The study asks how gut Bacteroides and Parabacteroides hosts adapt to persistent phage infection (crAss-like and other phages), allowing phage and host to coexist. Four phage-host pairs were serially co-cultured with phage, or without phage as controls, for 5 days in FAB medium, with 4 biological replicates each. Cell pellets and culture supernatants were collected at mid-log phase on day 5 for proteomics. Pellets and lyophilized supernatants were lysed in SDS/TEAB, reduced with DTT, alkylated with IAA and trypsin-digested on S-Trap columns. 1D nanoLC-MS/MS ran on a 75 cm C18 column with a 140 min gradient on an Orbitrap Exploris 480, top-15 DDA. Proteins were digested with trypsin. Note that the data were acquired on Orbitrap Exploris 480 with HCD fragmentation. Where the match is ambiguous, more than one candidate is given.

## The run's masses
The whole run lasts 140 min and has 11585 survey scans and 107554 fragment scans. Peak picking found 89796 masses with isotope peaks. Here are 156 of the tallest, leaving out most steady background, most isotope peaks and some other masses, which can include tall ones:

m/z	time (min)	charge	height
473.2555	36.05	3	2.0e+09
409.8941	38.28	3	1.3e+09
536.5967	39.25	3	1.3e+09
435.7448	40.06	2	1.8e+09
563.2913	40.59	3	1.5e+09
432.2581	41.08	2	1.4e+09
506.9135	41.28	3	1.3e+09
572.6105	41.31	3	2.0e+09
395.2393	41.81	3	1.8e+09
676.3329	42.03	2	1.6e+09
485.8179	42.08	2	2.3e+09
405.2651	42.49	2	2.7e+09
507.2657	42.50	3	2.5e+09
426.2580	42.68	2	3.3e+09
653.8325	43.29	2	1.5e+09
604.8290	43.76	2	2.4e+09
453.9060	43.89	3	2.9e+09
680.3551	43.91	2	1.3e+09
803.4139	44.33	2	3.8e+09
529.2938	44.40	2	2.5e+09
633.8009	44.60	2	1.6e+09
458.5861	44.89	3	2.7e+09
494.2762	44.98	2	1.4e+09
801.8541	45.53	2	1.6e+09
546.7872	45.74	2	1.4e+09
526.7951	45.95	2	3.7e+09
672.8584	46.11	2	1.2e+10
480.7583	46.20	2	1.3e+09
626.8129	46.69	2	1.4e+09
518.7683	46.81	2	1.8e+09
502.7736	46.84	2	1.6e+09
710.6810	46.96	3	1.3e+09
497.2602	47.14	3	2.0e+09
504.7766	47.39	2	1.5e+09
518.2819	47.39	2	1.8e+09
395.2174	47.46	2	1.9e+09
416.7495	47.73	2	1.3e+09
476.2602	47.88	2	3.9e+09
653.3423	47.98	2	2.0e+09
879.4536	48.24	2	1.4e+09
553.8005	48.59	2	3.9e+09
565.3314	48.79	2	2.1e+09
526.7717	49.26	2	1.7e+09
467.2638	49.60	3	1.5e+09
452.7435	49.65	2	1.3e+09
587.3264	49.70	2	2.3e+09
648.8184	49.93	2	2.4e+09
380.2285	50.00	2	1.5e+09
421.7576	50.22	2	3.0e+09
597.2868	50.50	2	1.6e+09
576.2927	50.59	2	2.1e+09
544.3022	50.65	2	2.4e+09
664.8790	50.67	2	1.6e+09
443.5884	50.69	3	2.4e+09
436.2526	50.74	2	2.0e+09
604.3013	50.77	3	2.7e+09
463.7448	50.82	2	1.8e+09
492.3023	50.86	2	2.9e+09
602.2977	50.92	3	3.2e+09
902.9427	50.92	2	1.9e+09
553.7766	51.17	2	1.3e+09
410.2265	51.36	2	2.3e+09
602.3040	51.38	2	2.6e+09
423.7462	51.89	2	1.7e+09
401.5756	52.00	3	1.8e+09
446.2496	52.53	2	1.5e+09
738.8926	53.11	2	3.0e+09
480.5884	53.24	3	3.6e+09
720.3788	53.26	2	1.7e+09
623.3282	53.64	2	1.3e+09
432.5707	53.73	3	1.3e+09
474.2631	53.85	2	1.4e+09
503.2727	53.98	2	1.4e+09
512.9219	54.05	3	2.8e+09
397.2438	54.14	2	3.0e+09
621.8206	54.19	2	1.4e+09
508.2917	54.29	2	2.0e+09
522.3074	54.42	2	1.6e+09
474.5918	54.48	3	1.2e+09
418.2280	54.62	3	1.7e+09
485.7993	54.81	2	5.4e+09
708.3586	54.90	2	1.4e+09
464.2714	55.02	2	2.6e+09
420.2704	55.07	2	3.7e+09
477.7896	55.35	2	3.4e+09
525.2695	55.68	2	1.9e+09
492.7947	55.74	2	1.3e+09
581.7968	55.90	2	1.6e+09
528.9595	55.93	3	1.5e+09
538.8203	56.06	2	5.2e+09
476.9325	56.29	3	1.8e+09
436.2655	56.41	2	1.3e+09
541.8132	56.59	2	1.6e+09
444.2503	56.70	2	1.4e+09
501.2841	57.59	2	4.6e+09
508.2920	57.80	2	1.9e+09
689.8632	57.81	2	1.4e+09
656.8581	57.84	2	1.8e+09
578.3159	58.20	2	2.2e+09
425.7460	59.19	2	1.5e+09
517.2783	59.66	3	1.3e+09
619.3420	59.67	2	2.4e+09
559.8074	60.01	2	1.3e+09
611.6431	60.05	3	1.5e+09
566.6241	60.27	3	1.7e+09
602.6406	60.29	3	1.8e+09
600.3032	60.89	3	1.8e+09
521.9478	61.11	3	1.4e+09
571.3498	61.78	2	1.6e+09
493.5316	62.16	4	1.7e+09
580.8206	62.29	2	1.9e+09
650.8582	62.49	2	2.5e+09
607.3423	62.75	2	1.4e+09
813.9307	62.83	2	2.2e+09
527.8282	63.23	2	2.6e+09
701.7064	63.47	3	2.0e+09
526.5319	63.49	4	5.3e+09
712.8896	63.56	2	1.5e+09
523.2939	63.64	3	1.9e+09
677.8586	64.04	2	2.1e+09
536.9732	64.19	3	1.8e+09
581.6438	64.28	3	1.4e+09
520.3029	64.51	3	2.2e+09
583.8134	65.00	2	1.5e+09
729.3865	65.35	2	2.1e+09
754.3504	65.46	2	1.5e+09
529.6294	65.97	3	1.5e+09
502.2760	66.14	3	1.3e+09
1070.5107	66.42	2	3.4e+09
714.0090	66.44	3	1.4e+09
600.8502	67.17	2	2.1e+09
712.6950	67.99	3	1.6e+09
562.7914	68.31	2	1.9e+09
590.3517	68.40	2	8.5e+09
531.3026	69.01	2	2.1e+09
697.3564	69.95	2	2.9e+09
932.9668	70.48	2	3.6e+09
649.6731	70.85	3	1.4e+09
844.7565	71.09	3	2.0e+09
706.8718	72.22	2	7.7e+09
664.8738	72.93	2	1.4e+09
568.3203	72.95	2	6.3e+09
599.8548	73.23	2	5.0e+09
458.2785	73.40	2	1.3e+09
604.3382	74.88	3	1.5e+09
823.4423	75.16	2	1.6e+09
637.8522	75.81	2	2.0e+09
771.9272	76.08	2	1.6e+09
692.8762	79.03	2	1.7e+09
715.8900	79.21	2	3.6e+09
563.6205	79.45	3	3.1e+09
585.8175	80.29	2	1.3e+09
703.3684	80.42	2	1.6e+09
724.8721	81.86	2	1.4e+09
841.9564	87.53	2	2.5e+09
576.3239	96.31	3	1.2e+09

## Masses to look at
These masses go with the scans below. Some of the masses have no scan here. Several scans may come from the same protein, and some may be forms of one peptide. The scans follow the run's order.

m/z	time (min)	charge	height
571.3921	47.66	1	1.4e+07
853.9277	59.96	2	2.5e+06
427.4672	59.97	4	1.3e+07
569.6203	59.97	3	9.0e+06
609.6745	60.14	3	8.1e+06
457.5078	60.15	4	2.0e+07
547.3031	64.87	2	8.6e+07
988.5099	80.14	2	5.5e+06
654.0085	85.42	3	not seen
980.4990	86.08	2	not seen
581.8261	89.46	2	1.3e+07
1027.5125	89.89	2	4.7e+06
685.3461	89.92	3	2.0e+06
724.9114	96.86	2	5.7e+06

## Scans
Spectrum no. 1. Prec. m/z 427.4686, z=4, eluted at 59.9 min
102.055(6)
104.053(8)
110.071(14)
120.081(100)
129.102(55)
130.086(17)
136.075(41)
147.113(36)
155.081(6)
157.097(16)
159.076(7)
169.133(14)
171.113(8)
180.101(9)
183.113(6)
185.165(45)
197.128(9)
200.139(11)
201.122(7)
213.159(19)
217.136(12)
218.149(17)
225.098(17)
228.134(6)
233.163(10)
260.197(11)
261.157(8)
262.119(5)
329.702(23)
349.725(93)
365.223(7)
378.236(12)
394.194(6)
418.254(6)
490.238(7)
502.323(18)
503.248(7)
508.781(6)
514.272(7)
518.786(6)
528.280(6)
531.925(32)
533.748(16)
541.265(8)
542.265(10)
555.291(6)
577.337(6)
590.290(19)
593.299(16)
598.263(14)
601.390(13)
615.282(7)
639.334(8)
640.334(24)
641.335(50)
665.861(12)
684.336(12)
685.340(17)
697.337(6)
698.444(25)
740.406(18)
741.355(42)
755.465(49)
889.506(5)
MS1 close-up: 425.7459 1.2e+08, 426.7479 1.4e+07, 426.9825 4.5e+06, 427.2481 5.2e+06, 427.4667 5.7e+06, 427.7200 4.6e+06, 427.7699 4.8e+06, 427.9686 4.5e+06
Leading candidate: LSHNLDRDLDYFAK - almost certain
Source protein: PDZ domain-containing protein (EAJ06_00575, A0A4Q5HKF6, Bacteroides intestinalis)
Peak assignments: y_1+ at 147.11 | y_2+ at 218.15 | y_3++ at 183.11 | y_4+ at 528.28 | y_11++ at 685.34 | y_13+++ at 531.93 | b_2+ at 201.12 | b_10++ at 590.29 | y_1-H2O+ at 129.10 | y_1-NH3+ at 130.09 | y_2-H2O+ at 200.14 | imm. H at 110.07 | imm. F at 120.08 | imm. Y at 136.08
Probably mixed in: VGPVIELK (2+), giving b_2+ at 157.10 | y_2+ at 260.20 | y_4+ at 502.32 | y_5+ at 601.39 | y_6+ at 698.44 | y_7+ at 755.47

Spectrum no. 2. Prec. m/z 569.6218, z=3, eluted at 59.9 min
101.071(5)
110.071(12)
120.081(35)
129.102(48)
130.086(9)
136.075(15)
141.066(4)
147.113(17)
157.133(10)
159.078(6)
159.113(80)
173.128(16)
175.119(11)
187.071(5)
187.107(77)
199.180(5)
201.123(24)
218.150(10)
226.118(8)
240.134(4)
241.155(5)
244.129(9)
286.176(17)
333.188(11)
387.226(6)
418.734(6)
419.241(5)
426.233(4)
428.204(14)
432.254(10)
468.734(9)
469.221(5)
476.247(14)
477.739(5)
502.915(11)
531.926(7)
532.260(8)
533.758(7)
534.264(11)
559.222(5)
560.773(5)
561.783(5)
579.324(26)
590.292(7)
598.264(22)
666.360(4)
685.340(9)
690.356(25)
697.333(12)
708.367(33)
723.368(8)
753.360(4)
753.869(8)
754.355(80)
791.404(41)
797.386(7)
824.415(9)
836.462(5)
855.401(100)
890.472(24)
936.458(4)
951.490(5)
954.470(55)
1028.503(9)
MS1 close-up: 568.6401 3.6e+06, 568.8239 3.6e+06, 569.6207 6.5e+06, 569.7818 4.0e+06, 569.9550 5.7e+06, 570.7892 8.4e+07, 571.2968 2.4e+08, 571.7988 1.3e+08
Same neutral mass as scan 1, in a different charge state and at about the same time. Recurring here: scan 1's b_2+, b_10++, y_1+, y_2+, y_11++ and y_13+++.
Leading candidate: LSHNLDRDLDYFAK - highly likely
Source protein: PDZ domain-containing protein (EAJ06_00575, A0A4Q5HKF6, Bacteroides intestinalis)
Peak assignments: y_1+ at 147.11 | y_2+ at 218.15 | y_11++ at 685.34 | y_12++ at 753.87 | y_12+++ at 502.92 | y_13++ at 797.39 | y_13+++ at 531.93 | b_2+ at 201.12 | b_10++ at 590.29 | y_1-H2O+ at 129.10 | y_1-NH3+ at 130.09 | a_2+ at 173.13 | imm. H at 110.07 | imm. F at 120.08 | imm. Y at 136.08 | y_13+++ isotope at 532.26

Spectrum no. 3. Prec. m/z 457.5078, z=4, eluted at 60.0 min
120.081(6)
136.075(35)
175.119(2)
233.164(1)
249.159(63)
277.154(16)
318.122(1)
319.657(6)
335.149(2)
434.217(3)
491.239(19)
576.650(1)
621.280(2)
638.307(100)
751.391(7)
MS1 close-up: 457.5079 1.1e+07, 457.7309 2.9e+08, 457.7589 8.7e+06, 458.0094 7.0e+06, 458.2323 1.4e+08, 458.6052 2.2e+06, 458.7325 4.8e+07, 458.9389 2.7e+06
Leading candidate: VERPGEAKPLDFTIVR - about even
Source protein: PDZ domain-containing protein (EAJ06_00575, A0A4Q5HKF6, Bacteroides intestinalis), if the peptide is right
Peak assignments: y_1+ at 175.12 | y_15+++ at 576.65 | imm. F at 120.08

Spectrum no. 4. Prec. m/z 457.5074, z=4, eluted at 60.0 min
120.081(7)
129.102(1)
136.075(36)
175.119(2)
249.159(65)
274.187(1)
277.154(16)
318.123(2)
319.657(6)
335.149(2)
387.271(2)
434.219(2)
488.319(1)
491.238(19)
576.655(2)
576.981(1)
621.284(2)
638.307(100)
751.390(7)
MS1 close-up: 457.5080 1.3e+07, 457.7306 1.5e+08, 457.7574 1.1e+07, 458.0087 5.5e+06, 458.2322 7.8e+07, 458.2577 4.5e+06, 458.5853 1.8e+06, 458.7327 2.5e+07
Leading candidate: VERPGEAKPLDFTIVR - highly likely
Source protein: PDZ domain-containing protein (EAJ06_00575, A0A4Q5HKF6, Bacteroides intestinalis)
Peak assignments: y_1+ at 175.12 | y_2+ at 274.19 | y_3+ at 387.27 | y_4+ at 488.32 | y_15+++ at 576.66 | imm. F at 120.08

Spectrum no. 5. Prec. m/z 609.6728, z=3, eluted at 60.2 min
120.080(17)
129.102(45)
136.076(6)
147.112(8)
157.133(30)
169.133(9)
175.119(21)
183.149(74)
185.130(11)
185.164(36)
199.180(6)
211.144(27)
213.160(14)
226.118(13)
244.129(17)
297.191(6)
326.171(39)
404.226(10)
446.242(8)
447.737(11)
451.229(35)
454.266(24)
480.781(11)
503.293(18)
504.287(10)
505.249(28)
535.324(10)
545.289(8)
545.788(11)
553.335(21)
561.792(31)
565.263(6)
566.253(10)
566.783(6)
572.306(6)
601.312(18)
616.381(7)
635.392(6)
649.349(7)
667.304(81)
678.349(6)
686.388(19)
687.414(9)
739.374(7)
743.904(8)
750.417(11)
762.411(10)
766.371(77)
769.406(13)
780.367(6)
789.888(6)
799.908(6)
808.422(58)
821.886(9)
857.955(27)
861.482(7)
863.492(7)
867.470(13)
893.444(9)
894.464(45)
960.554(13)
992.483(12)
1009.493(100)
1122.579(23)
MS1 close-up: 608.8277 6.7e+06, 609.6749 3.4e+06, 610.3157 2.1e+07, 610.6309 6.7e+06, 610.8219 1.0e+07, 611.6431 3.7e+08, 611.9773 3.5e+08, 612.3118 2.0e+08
Leading candidate: VERPGEAKPLDFTIVR - highly likely
Source protein: PDZ domain-containing protein (EAJ06_00575, A0A4Q5HKF6, Bacteroides intestinalis)
Peak assignments: y_1+ at 175.12 | y_5+ at 635.39 | y_6+ at 750.42 | y_7+ at 863.49 | y_8+ at 960.55 | y_8++ at 480.78 | b_7+ at 739.37 | b_8+ at 867.47 | imm. F at 120.08

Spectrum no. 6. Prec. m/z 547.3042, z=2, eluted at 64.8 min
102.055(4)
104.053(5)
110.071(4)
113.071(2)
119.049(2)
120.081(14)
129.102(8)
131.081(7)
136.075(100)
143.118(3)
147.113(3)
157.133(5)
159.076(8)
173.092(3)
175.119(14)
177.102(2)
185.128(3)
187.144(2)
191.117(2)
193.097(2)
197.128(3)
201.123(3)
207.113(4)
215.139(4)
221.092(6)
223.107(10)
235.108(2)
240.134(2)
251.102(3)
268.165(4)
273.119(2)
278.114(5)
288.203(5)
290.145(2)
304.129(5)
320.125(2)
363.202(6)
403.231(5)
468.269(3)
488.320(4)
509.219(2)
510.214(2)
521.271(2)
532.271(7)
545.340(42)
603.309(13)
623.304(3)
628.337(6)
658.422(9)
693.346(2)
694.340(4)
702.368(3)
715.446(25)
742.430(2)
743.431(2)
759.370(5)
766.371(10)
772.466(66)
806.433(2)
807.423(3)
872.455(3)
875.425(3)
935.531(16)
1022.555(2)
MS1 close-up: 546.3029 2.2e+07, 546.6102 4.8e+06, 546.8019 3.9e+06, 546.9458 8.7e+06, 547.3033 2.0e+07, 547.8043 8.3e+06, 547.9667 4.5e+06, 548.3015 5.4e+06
Leading candidate: ASYGGIGSIIR - almost certain
Source protein: PDZ domain-containing protein (EAJ06_00575, A0A4Q5HKF6, Bacteroides intestinalis)
Peak assignments: y_1+ at 175.12 | y_2+ at 288.20 | y_4+ at 488.32 | y_5+ at 545.34 | y_6+ at 658.42 | y_7+ at 715.45 | y_8+ at 772.47 | y_9+ at 935.53 | y_9++ at 468.27 | y_10+ at 1022.56 | b_2+ at 159.08 | b_3-H2O+ at 304.13 | a_2+ at 131.08 | int YG-CO at 193.10 | int SI at 201.12 | int YG at 221.09 | int SY-CO at 223.11 | int SY at 251.10 | int YGG at 278.11 | imm. Y at 136.08
Probably mixed in: AIEKADMLYAEIDR (3+), giving b_2+ at 185.13 | y_2+ at 290.15 | y_3+ at 403.23 | y_4+ at 532.27 | y_5+ at 603.31 | b_7+ at 759.37 | y_6+ at 766.37 | b_8+ at 872.46

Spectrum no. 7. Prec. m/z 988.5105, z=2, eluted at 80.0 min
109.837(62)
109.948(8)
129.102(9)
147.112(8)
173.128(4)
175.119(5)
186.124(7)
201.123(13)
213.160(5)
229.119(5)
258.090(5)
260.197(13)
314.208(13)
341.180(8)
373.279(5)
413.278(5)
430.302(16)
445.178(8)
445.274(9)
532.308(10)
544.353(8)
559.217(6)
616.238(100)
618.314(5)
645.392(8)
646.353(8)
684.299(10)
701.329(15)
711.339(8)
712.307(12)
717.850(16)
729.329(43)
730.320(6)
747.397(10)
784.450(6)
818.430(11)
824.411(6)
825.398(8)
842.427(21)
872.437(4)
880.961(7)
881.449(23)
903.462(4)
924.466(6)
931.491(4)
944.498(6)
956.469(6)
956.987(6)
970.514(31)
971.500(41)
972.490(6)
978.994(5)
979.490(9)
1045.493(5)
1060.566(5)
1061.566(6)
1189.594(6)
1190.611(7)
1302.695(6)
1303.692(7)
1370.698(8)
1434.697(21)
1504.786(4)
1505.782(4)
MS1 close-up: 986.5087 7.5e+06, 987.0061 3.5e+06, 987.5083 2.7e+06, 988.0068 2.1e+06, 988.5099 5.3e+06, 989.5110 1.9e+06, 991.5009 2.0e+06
Leading candidate: TVIVEPYENM[Oxidation]PAAEVGLK - highly likely
Source protein: PDZ domain-containing protein (EAJ06_00575, A0A4Q5HKF6, Bacteroides intestinalis)
Peak assignments: y_1+ at 147.11 | y_2+ at 260.20 | y_8+ at 784.45 | y_13+ at 1434.70 | y_13++ at 717.85 | b_2+ at 201.12 | b_3+ at 314.21 | b_4+ at 413.28 | y_1-H2O+ at 129.10 | y_13-CH4SO+ at 1370.70 | a_2+ at 173.13 | precursor-H2O++ at 979.49

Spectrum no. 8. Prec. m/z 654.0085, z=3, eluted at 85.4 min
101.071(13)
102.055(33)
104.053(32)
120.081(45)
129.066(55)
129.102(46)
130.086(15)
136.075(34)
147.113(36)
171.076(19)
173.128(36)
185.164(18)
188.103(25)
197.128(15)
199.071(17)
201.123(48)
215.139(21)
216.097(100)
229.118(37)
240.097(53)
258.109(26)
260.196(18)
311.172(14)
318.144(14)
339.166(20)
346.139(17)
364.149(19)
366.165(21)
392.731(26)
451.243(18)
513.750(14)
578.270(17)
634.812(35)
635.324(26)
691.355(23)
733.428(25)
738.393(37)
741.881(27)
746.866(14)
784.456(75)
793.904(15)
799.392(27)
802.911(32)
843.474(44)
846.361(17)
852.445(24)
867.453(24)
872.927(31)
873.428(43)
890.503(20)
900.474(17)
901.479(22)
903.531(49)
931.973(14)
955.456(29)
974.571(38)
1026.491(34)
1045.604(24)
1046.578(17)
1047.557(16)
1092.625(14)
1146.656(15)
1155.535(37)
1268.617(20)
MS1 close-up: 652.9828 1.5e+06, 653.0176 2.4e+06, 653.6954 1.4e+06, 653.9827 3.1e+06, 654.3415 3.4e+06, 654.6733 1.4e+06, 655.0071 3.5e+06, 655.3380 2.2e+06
Against scan 7, this peptide measures about 16.00 Da lighter. Shared peaks include scan 7's b_2+, y_1+, y_2+ and y_8+.
Leading candidate: TVIVEPYENMPAAEVGLK - about even
Source protein: PDZ domain-containing protein (EAJ06_00575, A0A4Q5HKF6, Bacteroides intestinalis), if the peptide is right
Peak assignments: y_1+ at 147.11 | y_2+ at 260.20 | y_8+ at 784.46 | y_8++ at 392.73 | b_2+ at 201.12 | y_1-H2O+ at 129.10 | y_1-NH3+ at 130.09 | a_2+ at 173.13 | imm. E at 102.06 | imm. M at 104.05 | imm. Y at 136.08
Probably mixed in: EQVEEEATAAGIVDMIKK (3+), giving b_2+ at 258.11 | y_6+ at 733.43 | y_8+ at 903.53 | y_9+ at 974.57 | y_10+ at 1045.60 | y_11+ at 1146.66

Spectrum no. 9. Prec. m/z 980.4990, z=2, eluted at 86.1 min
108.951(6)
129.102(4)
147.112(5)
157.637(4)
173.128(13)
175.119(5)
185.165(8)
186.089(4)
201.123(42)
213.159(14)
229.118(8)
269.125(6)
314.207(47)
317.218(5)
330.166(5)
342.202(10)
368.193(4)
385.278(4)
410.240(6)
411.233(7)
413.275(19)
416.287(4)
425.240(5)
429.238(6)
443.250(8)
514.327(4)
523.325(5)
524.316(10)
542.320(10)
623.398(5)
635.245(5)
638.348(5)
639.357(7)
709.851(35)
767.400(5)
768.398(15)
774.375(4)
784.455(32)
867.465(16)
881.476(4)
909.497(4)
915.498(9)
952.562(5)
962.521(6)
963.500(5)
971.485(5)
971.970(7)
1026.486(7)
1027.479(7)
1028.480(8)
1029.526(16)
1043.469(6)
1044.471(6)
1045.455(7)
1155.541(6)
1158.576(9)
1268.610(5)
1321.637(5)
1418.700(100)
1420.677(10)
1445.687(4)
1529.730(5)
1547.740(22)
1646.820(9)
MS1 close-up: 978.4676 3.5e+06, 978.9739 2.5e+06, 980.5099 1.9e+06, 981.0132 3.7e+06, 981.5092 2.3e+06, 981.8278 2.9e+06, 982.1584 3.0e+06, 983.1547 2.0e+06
Relative to scan 7, this peptide measures about 16.02 Da lighter. Shared peaks include scan 7's b_2+, b_3+, b_4+, y_1+ and y_8+. Moved by the same mass, divided by the ion's charge: that scan's y_13+ to 1418.70, y_13++ to 709.85.
Leading candidate: TVIVEPYENMPAAEVGLK - highly likely
Source protein: PDZ domain-containing protein (EAJ06_00575, A0A4Q5HKF6, Bacteroides intestinalis)
Peak assignments: y_1+ at 147.11 | y_3+ at 317.22 | y_4+ at 416.29 | y_8+ at 784.46 | y_9+ at 915.50 | y_11+ at 1158.58 | y_12+ at 1321.64 | y_13+ at 1418.70 | y_13++ at 709.85 | y_14+ at 1547.74 | y_14++ at 774.38 | y_15+ at 1646.82 | b_2+ at 201.12 | b_3+ at 314.21 | b_4+ at 413.28 | b_5+ at 542.32 | y_1-H2O+ at 129.10 | y_14-H2O+ at 1529.73 | a_2+ at 173.13 | a_4+ at 385.28 | a_5+ at 514.33 | int VI-CO at 185.17 | int VI at 213.16 | int VE at 229.12 | int IVE at 342.20 | int PYENM at 635.25

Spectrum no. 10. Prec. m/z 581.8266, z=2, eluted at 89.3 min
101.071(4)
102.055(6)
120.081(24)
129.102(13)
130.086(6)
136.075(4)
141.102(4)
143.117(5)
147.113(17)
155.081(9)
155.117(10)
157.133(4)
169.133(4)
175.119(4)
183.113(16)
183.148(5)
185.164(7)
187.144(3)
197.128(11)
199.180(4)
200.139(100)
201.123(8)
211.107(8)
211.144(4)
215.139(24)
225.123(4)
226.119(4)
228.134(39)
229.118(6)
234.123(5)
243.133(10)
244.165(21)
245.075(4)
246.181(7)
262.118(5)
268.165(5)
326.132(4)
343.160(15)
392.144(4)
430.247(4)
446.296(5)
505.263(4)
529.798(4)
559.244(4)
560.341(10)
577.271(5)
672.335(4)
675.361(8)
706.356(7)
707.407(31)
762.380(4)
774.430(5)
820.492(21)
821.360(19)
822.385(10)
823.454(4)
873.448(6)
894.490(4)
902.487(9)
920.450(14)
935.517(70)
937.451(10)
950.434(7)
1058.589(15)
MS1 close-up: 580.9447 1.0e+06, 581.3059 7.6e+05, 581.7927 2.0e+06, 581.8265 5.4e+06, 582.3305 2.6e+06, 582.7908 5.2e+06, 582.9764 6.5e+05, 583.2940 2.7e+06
Leading candidate: NLDIFNSIVK - almost certain
Source protein: PDZ domain-containing protein (EAJ06_00575, A0A4Q5HKF6, Bacteroides intestinalis)
Peak assignments: y_1+ at 147.11 | y_2+ at 246.18 | y_4+ at 446.30 | y_5+ at 560.34 | y_6+ at 707.41 | y_7+ at 820.49 | y_8+ at 935.52 | b_2+ at 228.13 | b_3+ at 343.16 | y_1-H2O+ at 129.10 | y_1-NH3+ at 130.09 | b_2-NH3+ at 211.11 | b_3-NH3+ at 326.13 | a_2+ at 200.14 | int SI-H2O at 183.11 | int SI at 201.12 | int LD at 229.12 | int FN-CO at 234.12 | int FN at 262.12 | imm. F at 120.08

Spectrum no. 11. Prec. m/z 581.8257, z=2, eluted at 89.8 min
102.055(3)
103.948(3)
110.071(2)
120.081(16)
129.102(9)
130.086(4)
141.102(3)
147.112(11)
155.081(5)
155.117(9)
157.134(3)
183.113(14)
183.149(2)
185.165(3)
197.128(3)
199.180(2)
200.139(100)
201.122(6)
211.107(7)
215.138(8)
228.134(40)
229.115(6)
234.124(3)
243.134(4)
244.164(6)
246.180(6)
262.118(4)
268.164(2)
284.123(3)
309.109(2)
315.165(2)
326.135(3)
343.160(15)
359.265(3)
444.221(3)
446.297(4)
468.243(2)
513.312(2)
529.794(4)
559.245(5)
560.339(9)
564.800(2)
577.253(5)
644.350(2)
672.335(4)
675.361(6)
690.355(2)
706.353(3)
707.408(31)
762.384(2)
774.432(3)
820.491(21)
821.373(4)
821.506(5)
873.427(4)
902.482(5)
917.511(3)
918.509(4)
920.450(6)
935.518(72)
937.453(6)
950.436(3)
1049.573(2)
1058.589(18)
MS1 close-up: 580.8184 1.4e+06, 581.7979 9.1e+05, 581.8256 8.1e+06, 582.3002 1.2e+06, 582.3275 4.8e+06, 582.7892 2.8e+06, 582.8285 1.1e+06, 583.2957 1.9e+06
Same precursor as scan 10 and at about the same time. Recurring here: that scan's b_3+, y_1+, y_2+, y_4+, y_5+, y_6+, y_7+ and y_8+.
Leading candidate: NLDIFNSIVK - almost certain
Source protein: PDZ domain-containing protein (EAJ06_00575, A0A4Q5HKF6, Bacteroides intestinalis)
Peak assignments: y_1+ at 147.11 | y_2+ at 246.18 | y_3+ at 359.27 | y_4+ at 446.30 | y_5+ at 560.34 | y_6+ at 707.41 | y_7+ at 820.49 | y_8+ at 935.52 | b_2+ at 228.13 | b_3+ at 343.16 | y_1-H2O+ at 129.10 | y_1-NH3+ at 130.09 | y_8-H2O+ at 917.51 | b_2-NH3+ at 211.11 | b_3-NH3+ at 326.14 | a_2+ at 200.14 | a_3+ at 315.17 | int SI-H2O at 183.11 | int SI at 201.12 | int LD at 229.12 | int FN-CO at 234.12 | int FN at 262.12 | imm. F at 120.08 | y_8-H2O+ isotope at 918.51

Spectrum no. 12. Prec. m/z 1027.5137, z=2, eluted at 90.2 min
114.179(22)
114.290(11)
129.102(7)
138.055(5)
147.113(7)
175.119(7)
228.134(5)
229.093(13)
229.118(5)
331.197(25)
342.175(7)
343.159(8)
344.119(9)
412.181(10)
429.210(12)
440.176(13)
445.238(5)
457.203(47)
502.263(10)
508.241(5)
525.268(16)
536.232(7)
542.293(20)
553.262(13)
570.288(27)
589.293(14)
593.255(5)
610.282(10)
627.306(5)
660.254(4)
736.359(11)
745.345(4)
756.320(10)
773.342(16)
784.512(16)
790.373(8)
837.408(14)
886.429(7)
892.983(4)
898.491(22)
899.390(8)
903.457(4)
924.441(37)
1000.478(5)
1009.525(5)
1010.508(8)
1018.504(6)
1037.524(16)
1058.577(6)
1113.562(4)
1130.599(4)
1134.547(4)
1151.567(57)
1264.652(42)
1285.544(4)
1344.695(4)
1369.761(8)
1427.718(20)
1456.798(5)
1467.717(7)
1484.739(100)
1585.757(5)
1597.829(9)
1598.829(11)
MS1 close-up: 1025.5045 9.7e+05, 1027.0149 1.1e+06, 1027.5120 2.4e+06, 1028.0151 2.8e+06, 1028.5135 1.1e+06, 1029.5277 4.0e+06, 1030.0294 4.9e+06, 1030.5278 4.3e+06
Leading candidate: LDNNIGYINLSTFSGNPSK - almost certain
Source protein: PDZ domain-containing protein (EAJ06_00575, A0A4Q5HKF6, Bacteroides intestinalis)
Peak assignments: y_1+ at 147.11 | y_3+ at 331.20 | y_4+ at 445.24 | y_5+ at 502.26 | y_6+ at 589.29 | y_7+ at 736.36 | y_8+ at 837.41 | y_9+ at 924.44 | y_10+ at 1037.52 | y_11+ at 1151.57 | y_12+ at 1264.65 | y_13+ at 1427.72 | y_14+ at 1484.74 | y_15+ at 1597.83 | b_2+ at 229.12 | b_3+ at 343.16 | b_4+ at 457.20 | b_5+ at 570.29 | b_6+ at 627.31 | b_7+ at 790.37 | b_8+ at 903.46 | y_1-H2O+ at 129.10 | y_11-NH3+ at 1134.55 | y_14-NH3+ at 1467.72 | b_4-NH3+ at 440.18 | b_5-NH3+ at 553.26 | b_6-NH3+ at 610.28 | b_7-NH3+ at 773.34 | b_8-NH3+ at 886.43 | b_9-NH3+ at 1000.48 | b_10-NH3+ at 1113.56 | a_4+ at 429.21 | a_5+ at 542.29 | precursor-H2O++ at 1018.50 | int NI at 228.13 | int NN at 229.09 | int NNI at 342.18 | int DNN at 344.12 | y_15+ isotope at 1598.83

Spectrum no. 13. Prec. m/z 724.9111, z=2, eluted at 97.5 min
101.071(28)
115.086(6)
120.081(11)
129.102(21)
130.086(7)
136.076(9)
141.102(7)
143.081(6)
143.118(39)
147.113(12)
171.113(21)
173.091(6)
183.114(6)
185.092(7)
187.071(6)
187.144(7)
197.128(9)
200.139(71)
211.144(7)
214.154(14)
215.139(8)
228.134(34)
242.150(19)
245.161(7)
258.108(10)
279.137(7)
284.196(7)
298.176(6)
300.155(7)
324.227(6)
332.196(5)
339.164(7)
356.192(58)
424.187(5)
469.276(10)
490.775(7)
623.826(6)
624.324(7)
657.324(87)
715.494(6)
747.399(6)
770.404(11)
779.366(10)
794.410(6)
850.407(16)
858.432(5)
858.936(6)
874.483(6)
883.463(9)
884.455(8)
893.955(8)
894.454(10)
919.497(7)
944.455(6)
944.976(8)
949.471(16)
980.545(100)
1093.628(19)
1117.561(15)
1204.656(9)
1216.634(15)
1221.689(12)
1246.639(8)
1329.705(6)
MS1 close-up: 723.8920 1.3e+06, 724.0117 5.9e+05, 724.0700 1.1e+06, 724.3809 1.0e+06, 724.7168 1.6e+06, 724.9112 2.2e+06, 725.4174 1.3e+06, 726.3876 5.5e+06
Leading candidate: NIQLPLIPYYSK - almost certain
Source protein: PDZ domain-containing protein (EAJ06_00575, A0A4Q5HKF6, Bacteroides intestinalis)
Peak assignments: y_1+ at 147.11 | y_5+ at 657.32 | y_6+ at 770.40 | y_8+ at 980.55 | y_8++ at 490.78 | y_9+ at 1093.63 | y_10+ at 1221.69 | b_2+ at 228.13 | b_3+ at 356.19 | b_4+ at 469.28 | y_1-H2O+ at 129.10 | y_1-NH3+ at 130.09 | y_10-NH3+ at 1204.66 | b_3-NH3+ at 339.16 | a_2+ at 200.14 | int LP at 211.14 | int IQ-CO at 214.15 | int IQ at 242.15 | int LPL at 324.23 | int PYY at 424.19 | imm. Q at 101.07 | imm. Y at 136.08

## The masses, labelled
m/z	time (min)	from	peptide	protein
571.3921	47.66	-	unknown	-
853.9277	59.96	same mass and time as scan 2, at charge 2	LSHNLDRDLDYFAK	PDZ domain-containing protein (A0A4Q5HKF6)
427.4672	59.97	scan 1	LSHNLDRDLDYFAK	PDZ domain-containing protein (A0A4Q5HKF6)
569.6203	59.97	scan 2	LSHNLDRDLDYFAK	PDZ domain-containing protein (A0A4Q5HKF6)
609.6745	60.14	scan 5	VERPGEAKPLDFTIVR	PDZ domain-containing protein (A0A4Q5HKF6)
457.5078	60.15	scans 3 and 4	VERPGEAKPLDFTIVR	PDZ domain-containing protein (A0A4Q5HKF6)
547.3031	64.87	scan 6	ASYGGIGSIIR	PDZ domain-containing protein (A0A4Q5HKF6)
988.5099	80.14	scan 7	TVIVEPYENM[Oxidation]PAAEVGLK	PDZ domain-containing protein (A0A4Q5HKF6)
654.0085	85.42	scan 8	TVIVEPYENMPAAEVGLK (uncertain)	PDZ domain-containing protein (A0A4Q5HKF6), if the peptide is right
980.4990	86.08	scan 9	TVIVEPYENMPAAEVGLK	PDZ domain-containing protein (A0A4Q5HKF6)
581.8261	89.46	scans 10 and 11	NLDIFNSIVK	PDZ domain-containing protein (A0A4Q5HKF6)
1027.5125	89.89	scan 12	LDNNIGYINLSTFSGNPSK	PDZ domain-containing protein (A0A4Q5HKF6)
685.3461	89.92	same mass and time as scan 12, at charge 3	LDNNIGYINLSTFSGNPSK	PDZ domain-containing protein (A0A4Q5HKF6)
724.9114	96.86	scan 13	NIQLPLIPYYSK	PDZ domain-containing protein (A0A4Q5HKF6)

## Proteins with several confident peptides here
- Scans 1, 2, 4, 5, 6, 7, 9, 10, 11, 12 and 13: 7 peptides of PDZ domain-containing protein (EAJ06_00575, A0A4Q5HKF6, Bacteroides intestinalis). These scans cover residues 38-47, 95-105, 113-130, 165-180, 182-212 and 489-502 of its 585 residues. Scans 3 and 8 may belong here too.